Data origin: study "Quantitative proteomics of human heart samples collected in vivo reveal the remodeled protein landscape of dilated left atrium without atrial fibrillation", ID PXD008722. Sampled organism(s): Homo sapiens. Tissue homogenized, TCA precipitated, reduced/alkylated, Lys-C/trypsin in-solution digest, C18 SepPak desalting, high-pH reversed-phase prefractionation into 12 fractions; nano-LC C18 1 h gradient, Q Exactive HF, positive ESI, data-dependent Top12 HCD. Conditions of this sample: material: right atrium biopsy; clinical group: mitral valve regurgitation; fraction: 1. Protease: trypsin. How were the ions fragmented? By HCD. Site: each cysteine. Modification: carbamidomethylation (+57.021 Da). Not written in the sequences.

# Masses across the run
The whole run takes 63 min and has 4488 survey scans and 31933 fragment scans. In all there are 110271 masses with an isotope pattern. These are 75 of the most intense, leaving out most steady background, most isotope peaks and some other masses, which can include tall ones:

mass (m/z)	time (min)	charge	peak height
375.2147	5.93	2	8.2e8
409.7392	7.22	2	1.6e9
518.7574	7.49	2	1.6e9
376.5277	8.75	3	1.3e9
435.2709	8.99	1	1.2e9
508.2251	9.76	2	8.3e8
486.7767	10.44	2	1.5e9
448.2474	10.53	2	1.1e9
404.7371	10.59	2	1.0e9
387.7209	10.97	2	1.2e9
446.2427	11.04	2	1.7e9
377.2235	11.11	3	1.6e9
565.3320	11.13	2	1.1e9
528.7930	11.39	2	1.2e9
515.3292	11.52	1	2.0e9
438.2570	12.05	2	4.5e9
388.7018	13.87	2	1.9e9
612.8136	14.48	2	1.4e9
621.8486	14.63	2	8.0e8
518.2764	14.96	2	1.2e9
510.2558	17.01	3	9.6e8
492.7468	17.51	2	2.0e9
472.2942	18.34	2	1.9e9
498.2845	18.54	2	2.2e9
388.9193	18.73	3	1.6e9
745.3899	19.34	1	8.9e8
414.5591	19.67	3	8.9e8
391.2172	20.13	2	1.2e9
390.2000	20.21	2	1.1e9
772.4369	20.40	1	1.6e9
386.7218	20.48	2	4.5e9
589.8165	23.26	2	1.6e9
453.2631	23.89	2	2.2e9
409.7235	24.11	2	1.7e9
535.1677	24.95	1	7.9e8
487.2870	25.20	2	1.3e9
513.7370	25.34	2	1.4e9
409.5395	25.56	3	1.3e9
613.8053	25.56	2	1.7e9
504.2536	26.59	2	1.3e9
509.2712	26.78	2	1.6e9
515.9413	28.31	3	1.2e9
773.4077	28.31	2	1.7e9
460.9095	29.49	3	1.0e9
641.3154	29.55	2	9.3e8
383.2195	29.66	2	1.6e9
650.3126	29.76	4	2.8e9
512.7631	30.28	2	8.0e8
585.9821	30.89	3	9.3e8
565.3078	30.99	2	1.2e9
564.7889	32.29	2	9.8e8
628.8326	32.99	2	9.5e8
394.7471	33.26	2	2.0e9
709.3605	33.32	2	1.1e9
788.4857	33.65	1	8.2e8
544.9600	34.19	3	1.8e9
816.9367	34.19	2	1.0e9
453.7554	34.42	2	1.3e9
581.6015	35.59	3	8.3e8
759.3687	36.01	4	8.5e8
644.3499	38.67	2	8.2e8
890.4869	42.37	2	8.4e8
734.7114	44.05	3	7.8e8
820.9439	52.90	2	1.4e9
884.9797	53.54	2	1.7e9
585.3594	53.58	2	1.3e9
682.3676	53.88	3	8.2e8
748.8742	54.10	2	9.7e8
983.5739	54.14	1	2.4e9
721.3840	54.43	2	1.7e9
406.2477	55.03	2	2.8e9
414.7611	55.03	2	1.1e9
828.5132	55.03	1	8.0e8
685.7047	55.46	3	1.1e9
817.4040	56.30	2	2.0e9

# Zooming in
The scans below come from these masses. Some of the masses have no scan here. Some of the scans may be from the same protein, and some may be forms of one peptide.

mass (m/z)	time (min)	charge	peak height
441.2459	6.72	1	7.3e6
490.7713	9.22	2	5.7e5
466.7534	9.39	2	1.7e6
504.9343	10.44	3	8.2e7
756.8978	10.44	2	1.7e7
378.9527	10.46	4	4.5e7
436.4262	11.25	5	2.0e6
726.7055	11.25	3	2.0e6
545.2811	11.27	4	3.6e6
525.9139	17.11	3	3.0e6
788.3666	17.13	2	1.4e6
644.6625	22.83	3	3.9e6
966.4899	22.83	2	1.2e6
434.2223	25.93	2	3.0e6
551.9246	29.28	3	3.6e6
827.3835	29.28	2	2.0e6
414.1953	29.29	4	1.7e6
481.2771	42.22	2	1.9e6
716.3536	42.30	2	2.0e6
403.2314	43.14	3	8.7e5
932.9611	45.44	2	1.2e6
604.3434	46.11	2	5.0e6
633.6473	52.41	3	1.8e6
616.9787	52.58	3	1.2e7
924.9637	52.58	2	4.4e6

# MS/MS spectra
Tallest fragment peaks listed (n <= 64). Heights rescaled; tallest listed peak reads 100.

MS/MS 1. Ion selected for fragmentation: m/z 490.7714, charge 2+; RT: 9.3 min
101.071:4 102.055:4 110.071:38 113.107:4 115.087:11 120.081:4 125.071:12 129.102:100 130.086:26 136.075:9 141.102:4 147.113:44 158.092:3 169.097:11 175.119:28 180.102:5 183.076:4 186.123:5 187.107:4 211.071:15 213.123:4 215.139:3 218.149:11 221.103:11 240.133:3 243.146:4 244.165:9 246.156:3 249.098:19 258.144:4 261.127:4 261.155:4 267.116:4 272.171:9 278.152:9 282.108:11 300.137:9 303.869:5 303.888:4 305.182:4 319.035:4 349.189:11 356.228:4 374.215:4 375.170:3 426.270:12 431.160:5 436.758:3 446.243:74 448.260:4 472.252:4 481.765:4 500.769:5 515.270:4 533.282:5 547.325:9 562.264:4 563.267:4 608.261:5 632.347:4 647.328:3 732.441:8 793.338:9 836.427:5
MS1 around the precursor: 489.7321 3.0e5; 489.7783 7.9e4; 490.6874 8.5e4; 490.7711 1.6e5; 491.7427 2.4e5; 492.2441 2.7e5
Assignment: (pyro)-QHGKVVMAK
Reliability: almost certain, 99%
Competing matches: -
Peak labels:
101.071 4 imm. Q
102.055 4 unknown
110.071 38 imm. H
113.107 4 unknown
115.087 11 unknown
120.081 4 unknown
125.071 12 unknown
129.102 100 y1-H2O
130.086 26 y1-NH3
136.075 9 unknown
141.102 4 unknown
147.113 44 y1
158.092 3 unknown
169.097 11 unknown
175.119 28 unknown
180.102 5 unknown
183.076 4 unknown
186.123 5 unknown
187.107 4 unknown
211.071 15 unknown
213.123 4 unknown
215.139 3 unknown
218.149 11 y2
221.103 11 a2
240.133 3 unknown
243.146 4 unknown
244.165 9 unknown
246.156 3 unknown
249.098 19 b2
258.144 4 unknown
261.127 4 unknown
261.155 4 unknown
267.116 4 unknown
272.171 9 unknown
278.152 9 unknown
282.108 11 unknown
300.137 9 unknown
303.869 5 unknown
303.888 4 unknown
305.182 4 unknown
319.035 4 unknown
349.189 11 y3
356.228 4 unknown
374.215 4 unknown
375.170 3 unknown
426.270 12 unknown
431.160 5 unknown
436.758 3 unknown
446.243 74 unknown
448.260 4 y4
472.252 4 unknown
481.765 4 precursor-H2O++
500.769 5 unknown
515.270 4 b5-H2O
533.282 5 b5
547.325 9 y5
562.264 4 unknown
563.267 4 unknown
608.261 5 unknown
632.347 4 b6
647.328 3 unknown
732.441 8 y7
793.338 9 unknown
836.427 5 unknown

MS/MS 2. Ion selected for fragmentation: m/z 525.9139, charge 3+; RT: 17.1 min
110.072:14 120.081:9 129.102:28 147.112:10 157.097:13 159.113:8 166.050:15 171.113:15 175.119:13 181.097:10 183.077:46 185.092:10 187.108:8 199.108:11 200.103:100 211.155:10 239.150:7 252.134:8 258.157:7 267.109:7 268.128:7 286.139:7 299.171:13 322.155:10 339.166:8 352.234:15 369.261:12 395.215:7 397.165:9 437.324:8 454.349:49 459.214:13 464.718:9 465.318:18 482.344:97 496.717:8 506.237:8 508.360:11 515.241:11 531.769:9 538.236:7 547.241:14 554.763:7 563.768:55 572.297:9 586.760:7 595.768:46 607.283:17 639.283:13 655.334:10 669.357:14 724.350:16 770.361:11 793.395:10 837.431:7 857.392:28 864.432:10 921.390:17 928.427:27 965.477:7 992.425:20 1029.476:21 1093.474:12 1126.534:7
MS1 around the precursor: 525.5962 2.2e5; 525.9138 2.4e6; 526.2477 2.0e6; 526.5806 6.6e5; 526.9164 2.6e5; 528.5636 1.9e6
Assignment: AQVSPTASDM(ox)LHM(ox)R
Reliability: almost certain, 99%
Competing matches: -
Peak labels:
110.072 14 imm. H
120.081 9 unknown
129.102 28 unknown
147.112 10 unknown
157.097 13 unknown
159.113 8 unknown
166.050 15 unknown
171.113 15 unknown
175.119 13 y1
181.097 10 unknown
183.077 46 b2-NH3
185.092 10 unknown
187.108 8 unknown
199.108 11 unknown
200.103 100 b2
211.155 10 unknown
239.150 7 unknown
252.134 8 unknown
258.157 7 y2-CH4SO
267.109 7 unknown
268.128 7 int SPT-H2O
286.139 7 int SPT
299.171 13 b3
322.155 10 y2
339.166 8 unknown
352.234 15 unknown
369.261 12 unknown
395.215 7 y3-CH4SO
397.165 9 unknown
437.324 8 unknown
454.349 49 unknown
459.214 13 y3
464.718 9 y8-CH4SO++
465.318 18 unknown
482.344 97 unknown
496.717 8 y8++
506.237 8 unknown
508.360 11 unknown
515.241 11 y9-CH4SO++
531.769 9 unknown
538.236 7 y9-H2O++
547.241 14 y9++
554.763 7 unknown
563.768 55 y10-CH4SO++
572.297 9 y4
586.760 7 y10-H2O++
595.768 46 y10++
607.283 17 y11-CH4SO++
639.283 13 y11++
655.334 10 b7
669.357 14 unknown
724.350 16 unknown
770.361 11 y6-CH4SO
793.395 10 unknown
837.431 7 unknown
857.392 28 b9
864.432 10 unknown
921.390 17 y7
928.427 27 y8-CH4SO
965.477 7 unknown
992.425 20 y8
1029.476 21 y9-CH4SO
1093.474 12 y9
1126.534 7 y10-CH4SO

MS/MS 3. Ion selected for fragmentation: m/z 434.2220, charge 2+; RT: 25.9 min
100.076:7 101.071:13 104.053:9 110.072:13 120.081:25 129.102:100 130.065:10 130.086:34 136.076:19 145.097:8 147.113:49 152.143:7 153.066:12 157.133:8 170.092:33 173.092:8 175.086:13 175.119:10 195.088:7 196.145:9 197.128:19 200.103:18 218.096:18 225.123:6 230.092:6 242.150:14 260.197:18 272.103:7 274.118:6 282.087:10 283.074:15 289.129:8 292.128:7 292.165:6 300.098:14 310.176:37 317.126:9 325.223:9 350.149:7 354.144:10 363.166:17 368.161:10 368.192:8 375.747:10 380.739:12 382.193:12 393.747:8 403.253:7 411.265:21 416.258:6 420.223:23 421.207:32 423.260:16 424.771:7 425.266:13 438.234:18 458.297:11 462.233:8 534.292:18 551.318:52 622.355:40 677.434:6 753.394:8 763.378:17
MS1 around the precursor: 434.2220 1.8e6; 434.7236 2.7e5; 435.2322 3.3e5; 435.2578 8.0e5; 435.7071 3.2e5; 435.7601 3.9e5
Assignment: NMAQYLK
Reliability: almost certain, 99%
Competing matches: -
Peak labels:
100.076 7 unknown
101.071 13 imm. Q
104.053 9 imm. M
110.072 13 unknown
120.081 25 unknown
129.102 100 y1-H2O
130.065 10 unknown
130.086 34 y1-NH3
136.076 19 imm. Y
145.097 8 unknown
147.113 49 y1
152.143 7 unknown
153.066 12 unknown
157.133 8 unknown
170.092 33 unknown
173.092 8 unknown
175.086 13 unknown
175.119 10 unknown
195.088 7 unknown
196.145 9 unknown
197.128 19 unknown
200.103 18 unknown
218.096 18 a2
225.123 6 unknown
230.092 6 unknown
242.150 14 unknown
260.197 18 y2
272.103 7 unknown
274.118 6 unknown
282.087 10 unknown
283.074 15 unknown
289.129 8 a3
292.128 7 unknown
292.165 6 unknown
300.098 14 b3-NH3
310.176 37 unknown
317.126 9 b3
325.223 9 unknown
350.149 7 unknown
354.144 10 unknown
363.166 17 int AQY
368.161 10 unknown
368.192 8 unknown
375.747 10 unknown
380.739 12 unknown
382.193 12 unknown
393.747 8 unknown
403.253 7 unknown
411.265 21 unknown
416.258 6 unknown
420.223 23 unknown
421.207 32 unknown
423.260 16 y3
424.771 7 unknown
425.266 13 unknown
438.234 18 unknown
458.297 11 unknown
462.233 8 unknown
534.292 18 y4-NH3
551.318 52 y4
622.355 40 y5
677.434 6 unknown
753.394 8 y6
763.378 17 unknown

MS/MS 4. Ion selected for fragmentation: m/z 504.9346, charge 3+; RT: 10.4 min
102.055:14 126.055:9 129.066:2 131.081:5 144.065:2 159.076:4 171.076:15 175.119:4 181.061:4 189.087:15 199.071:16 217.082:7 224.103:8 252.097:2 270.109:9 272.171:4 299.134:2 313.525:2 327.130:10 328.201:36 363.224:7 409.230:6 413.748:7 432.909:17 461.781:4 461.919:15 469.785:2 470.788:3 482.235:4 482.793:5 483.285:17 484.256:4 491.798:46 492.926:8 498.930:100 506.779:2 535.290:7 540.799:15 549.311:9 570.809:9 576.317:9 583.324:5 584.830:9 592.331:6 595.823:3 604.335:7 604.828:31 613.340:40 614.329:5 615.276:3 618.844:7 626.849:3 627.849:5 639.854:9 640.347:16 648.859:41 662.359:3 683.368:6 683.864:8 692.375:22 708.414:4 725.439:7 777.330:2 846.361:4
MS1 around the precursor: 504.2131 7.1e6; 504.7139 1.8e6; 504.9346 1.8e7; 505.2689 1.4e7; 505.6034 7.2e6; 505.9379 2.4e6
Assignment: ESAGADTRPTVRPR
Reliability: almost certain, 99%
Competing matches: -
Peak labels:
102.055 14 a1
126.055 9 unknown
129.066 2 int AG
131.081 5 int SA-CO
144.065 2 unknown
159.076 4 int SA
171.076 15 unknown
175.119 4 y1
181.061 4 unknown
189.087 15 a2
199.071 16 b2-H2O
217.082 7 b2
224.103 8 unknown
252.097 2 unknown
270.109 9 b3-H2O
272.171 4 y2
299.134 2 unknown
313.525 2 unknown
327.130 10 b4-H2O
328.201 36 unknown
363.224 7 y6++
409.230 6 y11+++
413.748 7 unknown
432.909 17 y12+++
461.781 4 unknown
461.919 15 y13+++
469.785 2 unknown
470.788 3 unknown
482.235 4 unknown
482.793 5 y8-H2O++
483.285 17 y8-NH3++
484.256 4 unknown
491.798 46 y8++
492.926 8 unknown
498.930 100 precursor-H2O+++
506.779 2 unknown
535.290 7 unknown
540.799 15 y9-NH3++
549.311 9 y9++
570.809 9 unknown
576.317 9 y10-NH3++
583.324 5 unknown
584.830 9 y10++
592.331 6 unknown
595.823 3 unknown
604.335 7 y11-H2O++
604.828 31 y11-NH3++
613.340 40 y11++
614.329 5 unknown
615.276 3 unknown
618.844 7 unknown
626.849 3 unknown
627.849 5 unknown
639.854 9 y12-H2O++
640.347 16 y12-NH3++
648.859 41 y12++
662.359 3 unknown
683.368 6 y13-H2O++
683.864 8 y13-NH3++
692.375 22 y13++
708.414 4 y6-NH3
725.439 7 y6
777.330 2 unknown
846.361 4 unknown

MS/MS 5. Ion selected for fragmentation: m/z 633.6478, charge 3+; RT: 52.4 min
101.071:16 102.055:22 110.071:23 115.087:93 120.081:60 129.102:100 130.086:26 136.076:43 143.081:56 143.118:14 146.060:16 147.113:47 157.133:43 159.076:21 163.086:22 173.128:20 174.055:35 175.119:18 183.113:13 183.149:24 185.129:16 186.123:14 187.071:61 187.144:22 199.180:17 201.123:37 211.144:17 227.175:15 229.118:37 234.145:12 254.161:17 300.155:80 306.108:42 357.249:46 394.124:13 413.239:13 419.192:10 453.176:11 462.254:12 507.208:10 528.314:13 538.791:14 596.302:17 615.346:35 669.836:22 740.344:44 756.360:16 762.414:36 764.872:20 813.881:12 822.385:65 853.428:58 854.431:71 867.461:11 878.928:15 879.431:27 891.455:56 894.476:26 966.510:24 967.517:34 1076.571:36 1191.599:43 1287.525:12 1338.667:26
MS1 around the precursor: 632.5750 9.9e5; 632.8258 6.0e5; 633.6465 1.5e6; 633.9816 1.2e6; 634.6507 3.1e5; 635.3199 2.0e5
Assignment: AAIDW(kyn)FDGKEFSGNPIK
Reliability: highly likely, 90%
Competing matches: -
Peak labels:
101.071 16 unknown
102.055 22 imm. E
110.071 23 unknown
115.087 93 a2
120.081 60 imm. F
129.102 100 y1-H2O
130.086 26 y1-NH3
136.076 43 unknown
143.081 56 b2
143.118 14 unknown
146.060 16 unknown
147.113 47 y1
157.133 43 unknown
159.076 21 unknown
163.086 22 unknown
173.128 20 unknown
174.055 35 unknown
175.119 18 unknown
183.113 13 unknown
183.149 24 unknown
185.129 16 unknown
186.123 14 unknown
187.071 61 unknown
187.144 22 unknown
199.180 17 unknown
201.123 37 unknown
211.144 17 unknown
227.175 15 unknown
229.118 37 unknown
234.145 12 unknown
254.161 17 unknown
300.155 80 int AID
306.108 42 unknown
357.249 46 y3
394.124 13 unknown
413.239 13 unknown
419.192 10 int IDW(kyn)
453.176 11 int DW(kyn)F
462.254 12 unknown
507.208 10 unknown
528.314 13 y5
538.791 14 y10++
596.302 17 y11++
615.346 35 y6
669.836 22 y12++
740.344 44 unknown
756.360 16 y13-NH3++
762.414 36 y7
764.872 20 y13++
813.881 12 y14-NH3++
822.385 65 y14++
853.428 58 unknown
854.431 71 unknown
867.461 11 unknown
878.928 15 y15++
879.431 27 y15++ isotope
891.455 56 y8
894.476 26 unknown
966.510 24 unknown
967.517 34 unknown
1076.571 36 y10
1191.599 43 y11
1287.525 12 unknown
1338.667 26 y12

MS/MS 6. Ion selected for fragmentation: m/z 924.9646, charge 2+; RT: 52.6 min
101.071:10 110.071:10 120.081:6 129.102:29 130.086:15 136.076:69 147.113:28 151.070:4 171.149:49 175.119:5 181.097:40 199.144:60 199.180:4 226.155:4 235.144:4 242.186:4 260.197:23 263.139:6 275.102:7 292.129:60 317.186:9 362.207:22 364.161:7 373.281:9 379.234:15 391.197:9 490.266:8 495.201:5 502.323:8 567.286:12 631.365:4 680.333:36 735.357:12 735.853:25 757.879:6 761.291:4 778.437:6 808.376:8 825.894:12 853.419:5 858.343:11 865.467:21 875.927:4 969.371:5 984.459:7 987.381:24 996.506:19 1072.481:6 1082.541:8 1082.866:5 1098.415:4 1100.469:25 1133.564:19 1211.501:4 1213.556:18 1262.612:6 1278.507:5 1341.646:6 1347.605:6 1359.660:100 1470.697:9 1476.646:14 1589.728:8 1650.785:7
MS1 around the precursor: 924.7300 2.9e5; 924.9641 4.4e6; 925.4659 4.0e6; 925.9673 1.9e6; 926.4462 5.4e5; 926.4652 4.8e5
Assignment: VVYQPEHMSFEELLK
Reliability: almost certain, 99%
Competing matches: -
Peak labels:
101.071 10 imm. Q
110.071 10 imm. H
120.081 6 imm. F
129.102 29 y1-H2O
130.086 15 y1-NH3
136.076 69 imm. Y
147.113 28 y1
151.070 4 unknown
171.149 49 a2
175.119 5 unknown
181.097 40 unknown
199.144 60 b2
199.180 4 unknown
226.155 4 unknown
235.144 4 int VY-CO
242.186 4 y2-H2O
260.197 23 y2
263.139 6 int VY
275.102 7 unknown
292.129 60 int YQ
317.186 9 unknown
362.207 22 b3
364.161 7 int PEH
373.281 9 y3
379.234 15 unknown
391.197 9 int VYQ
490.266 8 b4
495.201 5 int PEHM
502.323 8 y4
567.286 12 y9++
631.365 4 y5
680.333 36 y11++
735.357 12 y12-H2O++
735.853 25 y12-NH3++
757.879 6 unknown
761.291 4 unknown
778.437 6 y6
808.376 8 unknown
825.894 12 y13++
853.419 5 b7
858.343 11 unknown
865.467 21 y7
875.927 4 unknown
969.371 5 unknown
984.459 7 b8
987.381 24 unknown
996.506 19 y8
1072.481 6 unknown
1082.541 8 unknown
1082.866 5 unknown
1098.415 4 unknown
1100.469 25 unknown
1133.564 19 y9
1211.501 4 unknown
1213.556 18 unknown
1262.612 6 y10
1278.507 5 unknown
1341.646 6 y11-H2O
1347.605 6 b11
1359.660 100 y11
1470.697 9 y12-NH3
1476.646 14 b12
1589.728 8 b13
1650.785 7 y13

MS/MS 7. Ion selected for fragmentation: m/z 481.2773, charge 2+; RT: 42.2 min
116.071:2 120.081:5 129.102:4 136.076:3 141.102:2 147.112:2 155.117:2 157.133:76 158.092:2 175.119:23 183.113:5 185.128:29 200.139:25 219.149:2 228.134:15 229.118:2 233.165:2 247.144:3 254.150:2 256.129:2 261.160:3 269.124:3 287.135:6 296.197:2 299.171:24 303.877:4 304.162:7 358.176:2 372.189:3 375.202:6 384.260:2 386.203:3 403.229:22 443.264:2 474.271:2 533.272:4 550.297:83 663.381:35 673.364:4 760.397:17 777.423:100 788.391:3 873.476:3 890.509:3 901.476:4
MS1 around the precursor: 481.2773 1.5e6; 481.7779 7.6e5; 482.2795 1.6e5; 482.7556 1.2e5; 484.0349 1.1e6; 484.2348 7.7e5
Assignment: ALNIFVER
Reliability: almost certain, 99%
Competing matches: -
Peak labels:
116.071 2 unknown
120.081 5 imm. F
129.102 4 unknown
136.076 3 unknown
141.102 2 unknown
147.112 2 unknown
155.117 2 unknown
157.133 76 a2
158.092 2 y1-NH3
175.119 23 y1
183.113 5 unknown
185.128 29 b2
200.139 25 int LN-CO
219.149 2 int FV-CO
228.134 15 int LN
229.118 2 int VE
233.165 2 int IF-CO
247.144 3 int FV
254.150 2 unknown
256.129 2 unknown
261.160 3 int IF
269.124 3 unknown
287.135 6 y2-NH3
296.197 2 unknown
299.171 24 b3
303.877 4 unknown
304.162 7 y2
358.176 2 unknown
372.189 3 unknown
375.202 6 int NIF
384.260 2 unknown
386.203 3 y3-NH3
403.229 22 y3
443.264 2 unknown
474.271 2 int NIFV
533.272 4 y4-NH3
550.297 83 y4
663.381 35 y5
673.364 4 unknown
760.397 17 y6-NH3
777.423 100 y6
788.391 3 unknown
873.476 3 y7-NH3
890.509 3 y7
901.476 4 unknown

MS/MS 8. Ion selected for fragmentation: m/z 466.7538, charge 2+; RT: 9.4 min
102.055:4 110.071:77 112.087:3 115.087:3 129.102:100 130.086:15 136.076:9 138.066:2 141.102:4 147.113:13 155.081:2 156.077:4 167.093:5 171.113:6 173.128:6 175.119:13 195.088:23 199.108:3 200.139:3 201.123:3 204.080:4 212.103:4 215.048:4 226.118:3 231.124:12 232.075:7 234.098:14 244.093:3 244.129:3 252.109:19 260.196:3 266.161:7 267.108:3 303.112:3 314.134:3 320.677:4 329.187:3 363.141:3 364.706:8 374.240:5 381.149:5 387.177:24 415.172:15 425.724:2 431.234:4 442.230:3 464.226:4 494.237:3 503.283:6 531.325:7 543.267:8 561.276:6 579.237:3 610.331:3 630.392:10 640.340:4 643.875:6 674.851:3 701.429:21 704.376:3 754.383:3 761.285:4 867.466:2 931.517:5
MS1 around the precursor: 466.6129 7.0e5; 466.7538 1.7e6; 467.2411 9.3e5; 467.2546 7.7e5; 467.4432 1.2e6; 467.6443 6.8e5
Assignment: ACAVEVKR
Reliability: highly likely, 90%
Competing matches: -
Peak labels:
102.055 4 imm. E
110.071 77 unknown
112.087 3 imm. R-NH3
115.087 3 unknown
129.102 100 unknown
130.086 15 unknown
136.076 9 unknown
138.066 2 unknown
141.102 4 unknown
147.113 13 unknown
155.081 2 unknown
156.077 4 unknown
167.093 5 unknown
171.113 6 unknown
173.128 6 unknown
175.119 13 y1
195.088 23 unknown
199.108 3 unknown
200.139 3 unknown
201.123 3 unknown
204.080 4 a2
212.103 4 unknown
215.048 4 unknown
226.118 3 unknown
231.124 12 unknown
232.075 7 b2
234.098 14 unknown
244.093 3 unknown
244.129 3 unknown
252.109 19 unknown
260.196 3 unknown
266.161 7 unknown
267.108 3 unknown
303.112 3 b3
314.134 3 unknown
320.677 4 unknown
329.187 3 unknown
363.141 3 unknown
364.706 8 unknown
374.240 5 unknown
381.149 5 unknown
387.177 24 unknown
415.172 15 unknown
425.724 2 unknown
431.234 4 y7++
442.230 3 unknown
464.226 4 unknown
494.237 3 unknown
503.283 6 unknown
531.325 7 y4
543.267 8 unknown
561.276 6 unknown
579.237 3 unknown
610.331 3 unknown
630.392 10 y5
640.340 4 unknown
643.875 6 unknown
674.851 3 unknown
701.429 21 y6
704.376 3 unknown
754.383 3 unknown
761.285 4 unknown
867.466 2 unknown
931.517 5 unknown
Further peaks fit a co-eluting peptide: HGGYKPTDKHKTDLNHENLK/5 at m/z 467.24, with y1 147.113, b2 195.088, b3 252.109, y2 260.196, y3 374.240, b4 415.172, y4 503.283, b5 543.267, y5 640.340, y6 754.383, y7 867.466

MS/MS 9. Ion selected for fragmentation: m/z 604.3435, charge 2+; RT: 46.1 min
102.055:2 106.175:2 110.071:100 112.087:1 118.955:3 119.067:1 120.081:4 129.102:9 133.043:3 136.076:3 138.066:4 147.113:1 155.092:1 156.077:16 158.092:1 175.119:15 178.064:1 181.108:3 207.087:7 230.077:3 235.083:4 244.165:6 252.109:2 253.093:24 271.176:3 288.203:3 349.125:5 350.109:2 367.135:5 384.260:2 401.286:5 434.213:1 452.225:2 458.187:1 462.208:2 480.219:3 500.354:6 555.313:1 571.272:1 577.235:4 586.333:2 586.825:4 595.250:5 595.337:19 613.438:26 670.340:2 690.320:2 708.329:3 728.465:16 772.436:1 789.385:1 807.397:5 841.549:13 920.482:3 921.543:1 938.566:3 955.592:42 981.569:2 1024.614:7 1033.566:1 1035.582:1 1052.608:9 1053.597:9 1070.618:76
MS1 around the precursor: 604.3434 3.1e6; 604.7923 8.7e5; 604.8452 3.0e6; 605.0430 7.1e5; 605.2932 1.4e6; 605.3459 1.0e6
Assignment: unidentified

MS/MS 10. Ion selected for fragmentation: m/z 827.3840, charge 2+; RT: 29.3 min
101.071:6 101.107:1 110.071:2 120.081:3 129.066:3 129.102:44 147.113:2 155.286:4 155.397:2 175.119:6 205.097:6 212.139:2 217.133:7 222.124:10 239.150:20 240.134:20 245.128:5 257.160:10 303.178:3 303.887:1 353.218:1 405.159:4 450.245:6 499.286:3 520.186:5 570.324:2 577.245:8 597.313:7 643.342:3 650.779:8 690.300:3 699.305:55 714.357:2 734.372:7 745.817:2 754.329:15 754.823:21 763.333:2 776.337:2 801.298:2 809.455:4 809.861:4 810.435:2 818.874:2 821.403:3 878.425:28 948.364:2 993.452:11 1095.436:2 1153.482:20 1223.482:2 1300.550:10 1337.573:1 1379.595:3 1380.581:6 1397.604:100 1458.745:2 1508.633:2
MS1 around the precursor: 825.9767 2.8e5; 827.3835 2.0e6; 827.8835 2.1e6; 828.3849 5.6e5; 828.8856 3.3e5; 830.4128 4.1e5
Assignment: KQPFCDGSHFFQR
Reliability: almost certain, 99%
Competing matches: -
Peak labels:
101.071 6 imm. Q
101.107 1 a1
110.071 2 imm. H
120.081 3 imm. F
129.066 3 unknown
129.102 44 unknown
147.113 2 unknown
155.286 4 unknown
155.397 2 unknown
175.119 6 y1
205.097 6 unknown
212.139 2 unknown
217.133 7 int PF-CO
222.124 10 unknown
239.150 20 b2-H2O
240.134 20 b2-NH3
245.128 5 int PF
257.160 10 b2
303.178 3 y2
303.887 1 unknown
353.218 1 unknown
405.159 4 int PFC
450.245 6 y3
499.286 3 unknown
520.186 5 int PFCD
570.324 2 unknown
577.245 8 y9++
597.313 7 y4
643.342 3 unknown
650.779 8 y10++
690.300 3 y11-H2O++
699.305 55 y11++
714.357 2 unknown
734.372 7 y5
745.817 2 unknown
754.329 15 y12-H2O++
754.823 21 y12-NH3++
763.333 2 y12++
776.337 2 b6
801.298 2 unknown
809.455 4 unknown
809.861 4 unknown
810.435 2 unknown
818.874 2 precursor-NH3++
821.403 3 y6
878.425 28 y7
948.364 2 unknown
993.452 11 y8
1095.436 2 unknown
1153.482 20 y9
1223.482 2 unknown
1300.550 10 y10
1337.573 1 unknown
1379.595 3 y11-H2O
1380.581 6 y11-NH3
1397.604 100 y11
1458.745 2 unknown
1508.633 2 y12-NH3

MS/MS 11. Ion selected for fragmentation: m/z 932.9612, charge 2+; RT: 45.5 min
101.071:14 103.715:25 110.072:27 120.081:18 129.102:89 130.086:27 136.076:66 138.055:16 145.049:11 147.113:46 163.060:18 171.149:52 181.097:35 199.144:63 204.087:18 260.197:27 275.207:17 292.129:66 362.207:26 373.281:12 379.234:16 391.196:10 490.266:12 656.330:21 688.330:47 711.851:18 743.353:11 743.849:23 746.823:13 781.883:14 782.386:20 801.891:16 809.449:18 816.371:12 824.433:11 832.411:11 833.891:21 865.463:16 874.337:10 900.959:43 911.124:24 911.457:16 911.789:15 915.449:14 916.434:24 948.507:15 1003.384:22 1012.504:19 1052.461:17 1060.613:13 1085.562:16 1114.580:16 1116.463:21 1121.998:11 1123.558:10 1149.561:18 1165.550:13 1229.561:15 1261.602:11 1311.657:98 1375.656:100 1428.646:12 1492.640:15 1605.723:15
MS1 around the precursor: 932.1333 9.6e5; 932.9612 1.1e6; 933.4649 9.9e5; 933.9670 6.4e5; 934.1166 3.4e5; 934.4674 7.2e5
Against scan 6, this peptide measures about 15.99 Da heavier. Shared peaks include scan 6's b2, b3, b4, y1, y2, y3 and y7. Moved by the same mass: scan 6's b12 to 1492.640, b13 to 1605.723, y8 to 1012.504, y9 to 1149.561, y11 to 1375.656.
Assignment: VVYQPEHM(ox)SFEELLK
Reliability: almost certain, 99%
Competing matches: -
Peak labels:
101.071 14 imm. Q
103.715 25 unknown
110.072 27 imm. H
120.081 18 imm. F
129.102 89 y1-H2O
130.086 27 y1-NH3
136.076 66 imm. Y
138.055 16 unknown
145.049 11 unknown
147.113 46 y1
163.060 18 unknown
171.149 52 a2
181.097 35 unknown
199.144 63 b2
204.087 18 unknown
260.197 27 y2
275.207 17 unknown
292.129 66 int YQ
362.207 26 b3
373.281 12 y3
379.234 16 unknown
391.196 10 int VYQ
490.266 12 b4
656.330 21 y11-CH4SO++
688.330 47 y11++
711.851 18 unknown
743.353 11 y12-H2O++
743.849 23 y12-NH3++
746.823 13 b12++
781.883 14 unknown
782.386 20 unknown
801.891 16 y13-CH4SO++
809.449 18 unknown
816.371 12 unknown
824.433 11 unknown
832.411 11 unknown
833.891 21 y13++
865.463 16 y7
874.337 10 unknown
900.959 43 precursor-CH4SO++
911.124 24 unknown
911.457 16 unknown
911.789 15 unknown
915.449 14 unknown
916.434 24 unknown
948.507 15 y8-CH4SO
1003.384 22 unknown
1012.504 19 y8
1052.461 17 unknown
1060.613 13 unknown
1085.562 16 y9-CH4SO
1114.580 16 unknown
1116.463 21 unknown
1121.998 11 unknown
1123.558 10 unknown
1149.561 18 y9
1165.550 13 unknown
1229.561 15 unknown
1261.602 11 unknown
1311.657 98 y11-CH4SO
1375.656 100 y11
1428.646 12 b12-CH4SO
1492.640 15 b12
1605.723 15 b13

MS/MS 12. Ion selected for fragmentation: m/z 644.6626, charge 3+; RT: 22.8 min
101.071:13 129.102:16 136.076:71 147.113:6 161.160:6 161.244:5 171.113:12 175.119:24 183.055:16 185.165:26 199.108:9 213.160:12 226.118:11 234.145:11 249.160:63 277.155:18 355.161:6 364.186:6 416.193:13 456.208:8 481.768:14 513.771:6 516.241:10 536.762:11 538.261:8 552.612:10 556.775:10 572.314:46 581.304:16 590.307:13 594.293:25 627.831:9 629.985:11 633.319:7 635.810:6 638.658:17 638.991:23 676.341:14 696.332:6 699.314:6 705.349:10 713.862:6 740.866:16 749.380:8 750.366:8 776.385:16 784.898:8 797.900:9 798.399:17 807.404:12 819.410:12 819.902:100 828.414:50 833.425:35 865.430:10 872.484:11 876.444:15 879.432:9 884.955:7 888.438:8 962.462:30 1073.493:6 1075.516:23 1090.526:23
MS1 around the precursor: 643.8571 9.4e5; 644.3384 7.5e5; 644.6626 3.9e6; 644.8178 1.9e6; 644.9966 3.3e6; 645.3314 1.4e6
Assignment: YLSAATGRPYRDTAAYR
Reliability: almost certain, 99%
Competing matches: -
Peak labels:
101.071 13 unknown
129.102 16 unknown
136.076 71 imm. Y
147.113 6 unknown
161.160 6 unknown
161.244 5 unknown
171.113 12 unknown
175.119 24 y1
183.055 16 unknown
185.165 26 unknown
199.108 9 unknown
213.160 12 unknown
226.118 11 unknown
234.145 11 unknown
249.160 63 a2
277.155 18 b2
355.161 6 unknown
364.186 6 b3
416.193 13 unknown
456.208 8 unknown
481.768 14 unknown
513.771 6 unknown
516.241 10 unknown
536.762 11 unknown
538.261 8 unknown
552.612 10 y15+++
556.775 10 y9++
572.314 46 unknown
581.304 16 y5
590.307 13 y16+++
594.293 25 unknown
627.831 9 unknown
629.985 11 unknown
633.319 7 unknown
635.810 6 unknown
638.658 17 precursor-H2O+++
638.991 23 precursor-NH3+++
676.341 14 b12++
696.332 6 y6
699.314 6 unknown
705.349 10 y12-NH3++
713.862 6 y12++
740.866 16 y13-NH3++
749.380 8 y13++
750.366 8 unknown
776.385 16 y14-NH3++
784.898 8 y14++
797.900 9 b15++
798.399 17 unknown
807.404 12 unknown
819.410 12 y15-H2O++
819.902 100 y15-NH3++
828.414 50 y15++
833.425 35 unknown
865.430 10 unknown
872.484 11 unknown
876.444 15 y16-NH3++
879.432 9 b16++
884.955 7 y16++
888.438 8 unknown
962.462 30 unknown
1073.493 6 unknown
1075.516 23 unknown
1090.526 23 unknown

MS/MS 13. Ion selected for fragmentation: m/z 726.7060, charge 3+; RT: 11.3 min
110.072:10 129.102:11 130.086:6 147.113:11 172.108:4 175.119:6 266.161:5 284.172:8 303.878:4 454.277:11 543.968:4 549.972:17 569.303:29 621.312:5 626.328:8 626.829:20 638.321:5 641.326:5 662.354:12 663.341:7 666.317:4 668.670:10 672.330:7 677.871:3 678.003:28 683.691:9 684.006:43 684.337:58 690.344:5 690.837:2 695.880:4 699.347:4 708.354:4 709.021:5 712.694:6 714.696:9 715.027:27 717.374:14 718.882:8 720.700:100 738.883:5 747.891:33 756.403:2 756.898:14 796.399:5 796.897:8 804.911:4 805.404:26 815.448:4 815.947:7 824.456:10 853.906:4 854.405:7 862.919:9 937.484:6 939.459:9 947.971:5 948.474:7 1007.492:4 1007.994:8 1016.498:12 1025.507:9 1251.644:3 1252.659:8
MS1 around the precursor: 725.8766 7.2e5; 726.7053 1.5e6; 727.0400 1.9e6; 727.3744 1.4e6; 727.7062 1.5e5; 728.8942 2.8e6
Compared with scan 4, this peptide measures about 665.31 Da heavier. Moved by the same mass, divided by the ion's charge: that scan's y2 to 937.484 (y8 here), y6++ to 695.880 (y12++ here), y8++ to 824.456 (y14++ here), y13+++ to 683.691 (y19+++ here).
Assignment: ESAGADTRPTVRPRN(deam)DVAHK
Reliability: highly likely, 90%
Competing matches: -
Peak labels:
110.072 10 imm. H
129.102 11 y1-H2O
130.086 6 y1-NH3
147.113 11 y1
172.108 4 unknown
175.119 6 unknown
266.161 5 y2-H2O
284.172 8 y2
303.878 4 unknown
454.277 11 y4
543.968 4 unknown
549.972 17 unknown
569.303 29 y5
621.312 5 b12++
626.328 8 unknown
626.829 20 unknown
638.321 5 unknown
641.326 5 unknown
662.354 12 unknown
663.341 7 unknown
666.317 4 y6-H2O
668.670 10 unknown
672.330 7 unknown
677.871 3 unknown
678.003 28 unknown
683.691 9 y19+++
684.006 43 unknown
684.337 58 y6
690.344 5 unknown
690.837 2 unknown
695.880 4 y12++
699.347 4 unknown
708.354 4 unknown
709.021 5 unknown
712.694 6 unknown
714.696 9 unknown
715.027 27 unknown
717.374 14 unknown
718.882 8 unknown
720.700 100 precursor-H2O+++
738.883 5 b14-H2O++
747.891 33 b14++
756.403 2 unknown
756.898 14 unknown
796.399 5 b15-H2O++
796.897 8 b15-NH3++
804.911 4 unknown
805.404 26 b15++
815.448 4 y14-H2O++
815.947 7 y14-NH3++
824.456 10 y14++
853.906 4 b16-H2O++
854.405 7 b16-NH3++
862.919 9 b16++
937.484 6 y8
939.459 9 b18-NH3++
947.971 5 b18++
948.474 7 b18++ isotope
1007.492 4 b19-H2O++
1007.994 8 b19-NH3++
1016.498 12 b19++
1025.507 9 unknown
1251.644 3 unknown
1252.659 8 unknown

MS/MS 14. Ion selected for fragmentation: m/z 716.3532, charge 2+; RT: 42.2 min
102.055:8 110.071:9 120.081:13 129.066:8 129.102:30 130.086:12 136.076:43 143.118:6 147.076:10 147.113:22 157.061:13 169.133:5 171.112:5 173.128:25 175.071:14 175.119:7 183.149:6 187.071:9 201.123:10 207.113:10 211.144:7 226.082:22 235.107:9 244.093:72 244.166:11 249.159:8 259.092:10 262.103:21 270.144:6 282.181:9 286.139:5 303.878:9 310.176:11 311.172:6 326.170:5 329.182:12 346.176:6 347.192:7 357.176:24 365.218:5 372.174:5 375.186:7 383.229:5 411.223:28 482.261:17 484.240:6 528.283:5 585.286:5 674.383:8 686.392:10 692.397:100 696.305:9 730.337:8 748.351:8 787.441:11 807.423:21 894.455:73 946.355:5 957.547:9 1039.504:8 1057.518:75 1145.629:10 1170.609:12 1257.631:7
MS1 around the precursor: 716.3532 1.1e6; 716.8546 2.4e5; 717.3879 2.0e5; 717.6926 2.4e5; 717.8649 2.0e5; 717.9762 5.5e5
Assignment: SSSLYSDPLATYK
Reliability: almost certain, 99%
Competing matches: -
Peak labels:
102.055 8 unknown
110.071 9 unknown
120.081 13 unknown
129.066 8 unknown
129.102 30 y1-H2O
130.086 12 y1-NH3
136.076 43 imm. Y
143.118 6 unknown
147.076 10 a2
147.113 22 y1
157.061 13 b2-H2O
169.133 5 unknown
171.112 5 unknown
173.128 25 int SL-CO
175.071 14 b2
175.119 7 unknown
183.149 6 int PL-CO
187.071 9 unknown
201.123 10 int SL
207.113 10 unknown
211.144 7 int PL
226.082 22 unknown
235.107 9 unknown
244.093 72 b3-H2O
244.166 11 unknown
249.159 8 unknown
259.092 10 unknown
262.103 21 b3
270.144 6 unknown
282.181 9 int PLA
286.139 5 unknown
303.878 9 unknown
310.176 11 y2
311.172 6 unknown
326.170 5 int DPL
329.182 12 unknown
346.176 6 unknown
347.192 7 a4
357.176 24 b4-H2O
365.218 5 unknown
372.174 5 unknown
375.186 7 b4
383.229 5 int PLAT
411.223 28 y3
482.261 17 y4
484.240 6 unknown
528.283 5 unknown
585.286 5 unknown
674.383 8 y6-H2O
686.392 10 unknown
692.397 100 y6
696.305 9 unknown
730.337 8 unknown
748.351 8 unknown
787.441 11 unknown
807.423 21 y7
894.455 73 y8
946.355 5 unknown
957.547 9 unknown
1039.504 8 y9-H2O
1057.518 75 y9
1145.629 10 unknown
1170.609 12 y10
1257.631 7 y11

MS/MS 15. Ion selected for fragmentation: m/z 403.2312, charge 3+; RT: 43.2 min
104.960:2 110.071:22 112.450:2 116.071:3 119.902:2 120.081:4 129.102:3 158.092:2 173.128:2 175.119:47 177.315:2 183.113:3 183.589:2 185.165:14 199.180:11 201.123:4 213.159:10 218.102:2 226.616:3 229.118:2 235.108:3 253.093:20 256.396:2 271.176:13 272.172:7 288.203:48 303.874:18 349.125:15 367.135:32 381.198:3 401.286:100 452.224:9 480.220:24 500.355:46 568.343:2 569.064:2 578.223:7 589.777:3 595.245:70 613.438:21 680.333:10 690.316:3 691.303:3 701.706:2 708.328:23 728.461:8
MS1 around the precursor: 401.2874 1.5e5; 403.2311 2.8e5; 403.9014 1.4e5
Assignment: unassigned

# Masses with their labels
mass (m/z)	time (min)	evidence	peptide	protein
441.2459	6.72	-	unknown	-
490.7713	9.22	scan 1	(pyro)-QHGKVVMAK	TXN2
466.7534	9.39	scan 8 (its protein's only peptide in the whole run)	ACAVEVKR	NELFB (rests on one peptide)
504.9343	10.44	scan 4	ESAGADTRPTVRPR	NDUFS3
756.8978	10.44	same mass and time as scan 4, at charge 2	ESAGADTRPTVRPR	NDUFS3
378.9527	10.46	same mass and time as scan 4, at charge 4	ESAGADTRPTVRPR	NDUFS3
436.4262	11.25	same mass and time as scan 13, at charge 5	ESAGADTRPTVRPRN(deam)DVAHK	NDUFS3
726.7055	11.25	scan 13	ESAGADTRPTVRPRN(deam)DVAHK	NDUFS3
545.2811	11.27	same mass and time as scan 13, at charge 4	ESAGADTRPTVRPRN(deam)DVAHK	NDUFS3
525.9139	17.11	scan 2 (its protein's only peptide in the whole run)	AQVSPTASDM(ox)LHM(ox)R	PI16 (rests on one peptide)
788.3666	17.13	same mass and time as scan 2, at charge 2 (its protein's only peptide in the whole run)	AQVSPTASDM(ox)LHM(ox)R	PI16 (rests on one peptide)
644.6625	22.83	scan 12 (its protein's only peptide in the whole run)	YLSAATGRPYRDTAAYR	FMC1 (rests on one peptide)
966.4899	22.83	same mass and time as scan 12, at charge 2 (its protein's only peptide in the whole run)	YLSAATGRPYRDTAAYR	FMC1 (rests on one peptide)
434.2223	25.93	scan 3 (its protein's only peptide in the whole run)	NMAQYLK	LMOD3 (rests on one peptide)
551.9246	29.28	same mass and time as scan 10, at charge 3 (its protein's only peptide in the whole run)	KQPFCDGSHFFQR	CISD3 (rests on one peptide)
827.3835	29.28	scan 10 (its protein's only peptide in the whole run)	KQPFCDGSHFFQR	CISD3 (rests on one peptide)
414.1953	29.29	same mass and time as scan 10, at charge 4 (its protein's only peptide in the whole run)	KQPFCDGSHFFQR	CISD3 (rests on one peptide)
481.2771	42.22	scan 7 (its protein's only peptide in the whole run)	ALNIFVER	PRKAG2 (rests on one peptide)
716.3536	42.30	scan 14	SSSLYSDPLATYK	LRRFIP2
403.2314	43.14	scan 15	unknown	-
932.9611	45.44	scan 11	VVYQPEHM(ox)SFEELLK	MSRA
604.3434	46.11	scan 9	unknown	-
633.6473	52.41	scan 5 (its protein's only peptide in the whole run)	AAIDW(kyn)FDGKEFSGNPIK	FUS (rests on one peptide)
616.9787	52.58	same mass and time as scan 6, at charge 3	VVYQPEHMSFEELLK	MSRA
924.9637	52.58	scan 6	VVYQPEHMSFEELLK	MSRA

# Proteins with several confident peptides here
- Scans 4 and 13: 2 peptides of NADH dehydrogenase [ubiquinone] iron-sulfur protein 3, mitochondrial (NDUFS3, O75489). These scans cover residues 37-56 of its 264 residues.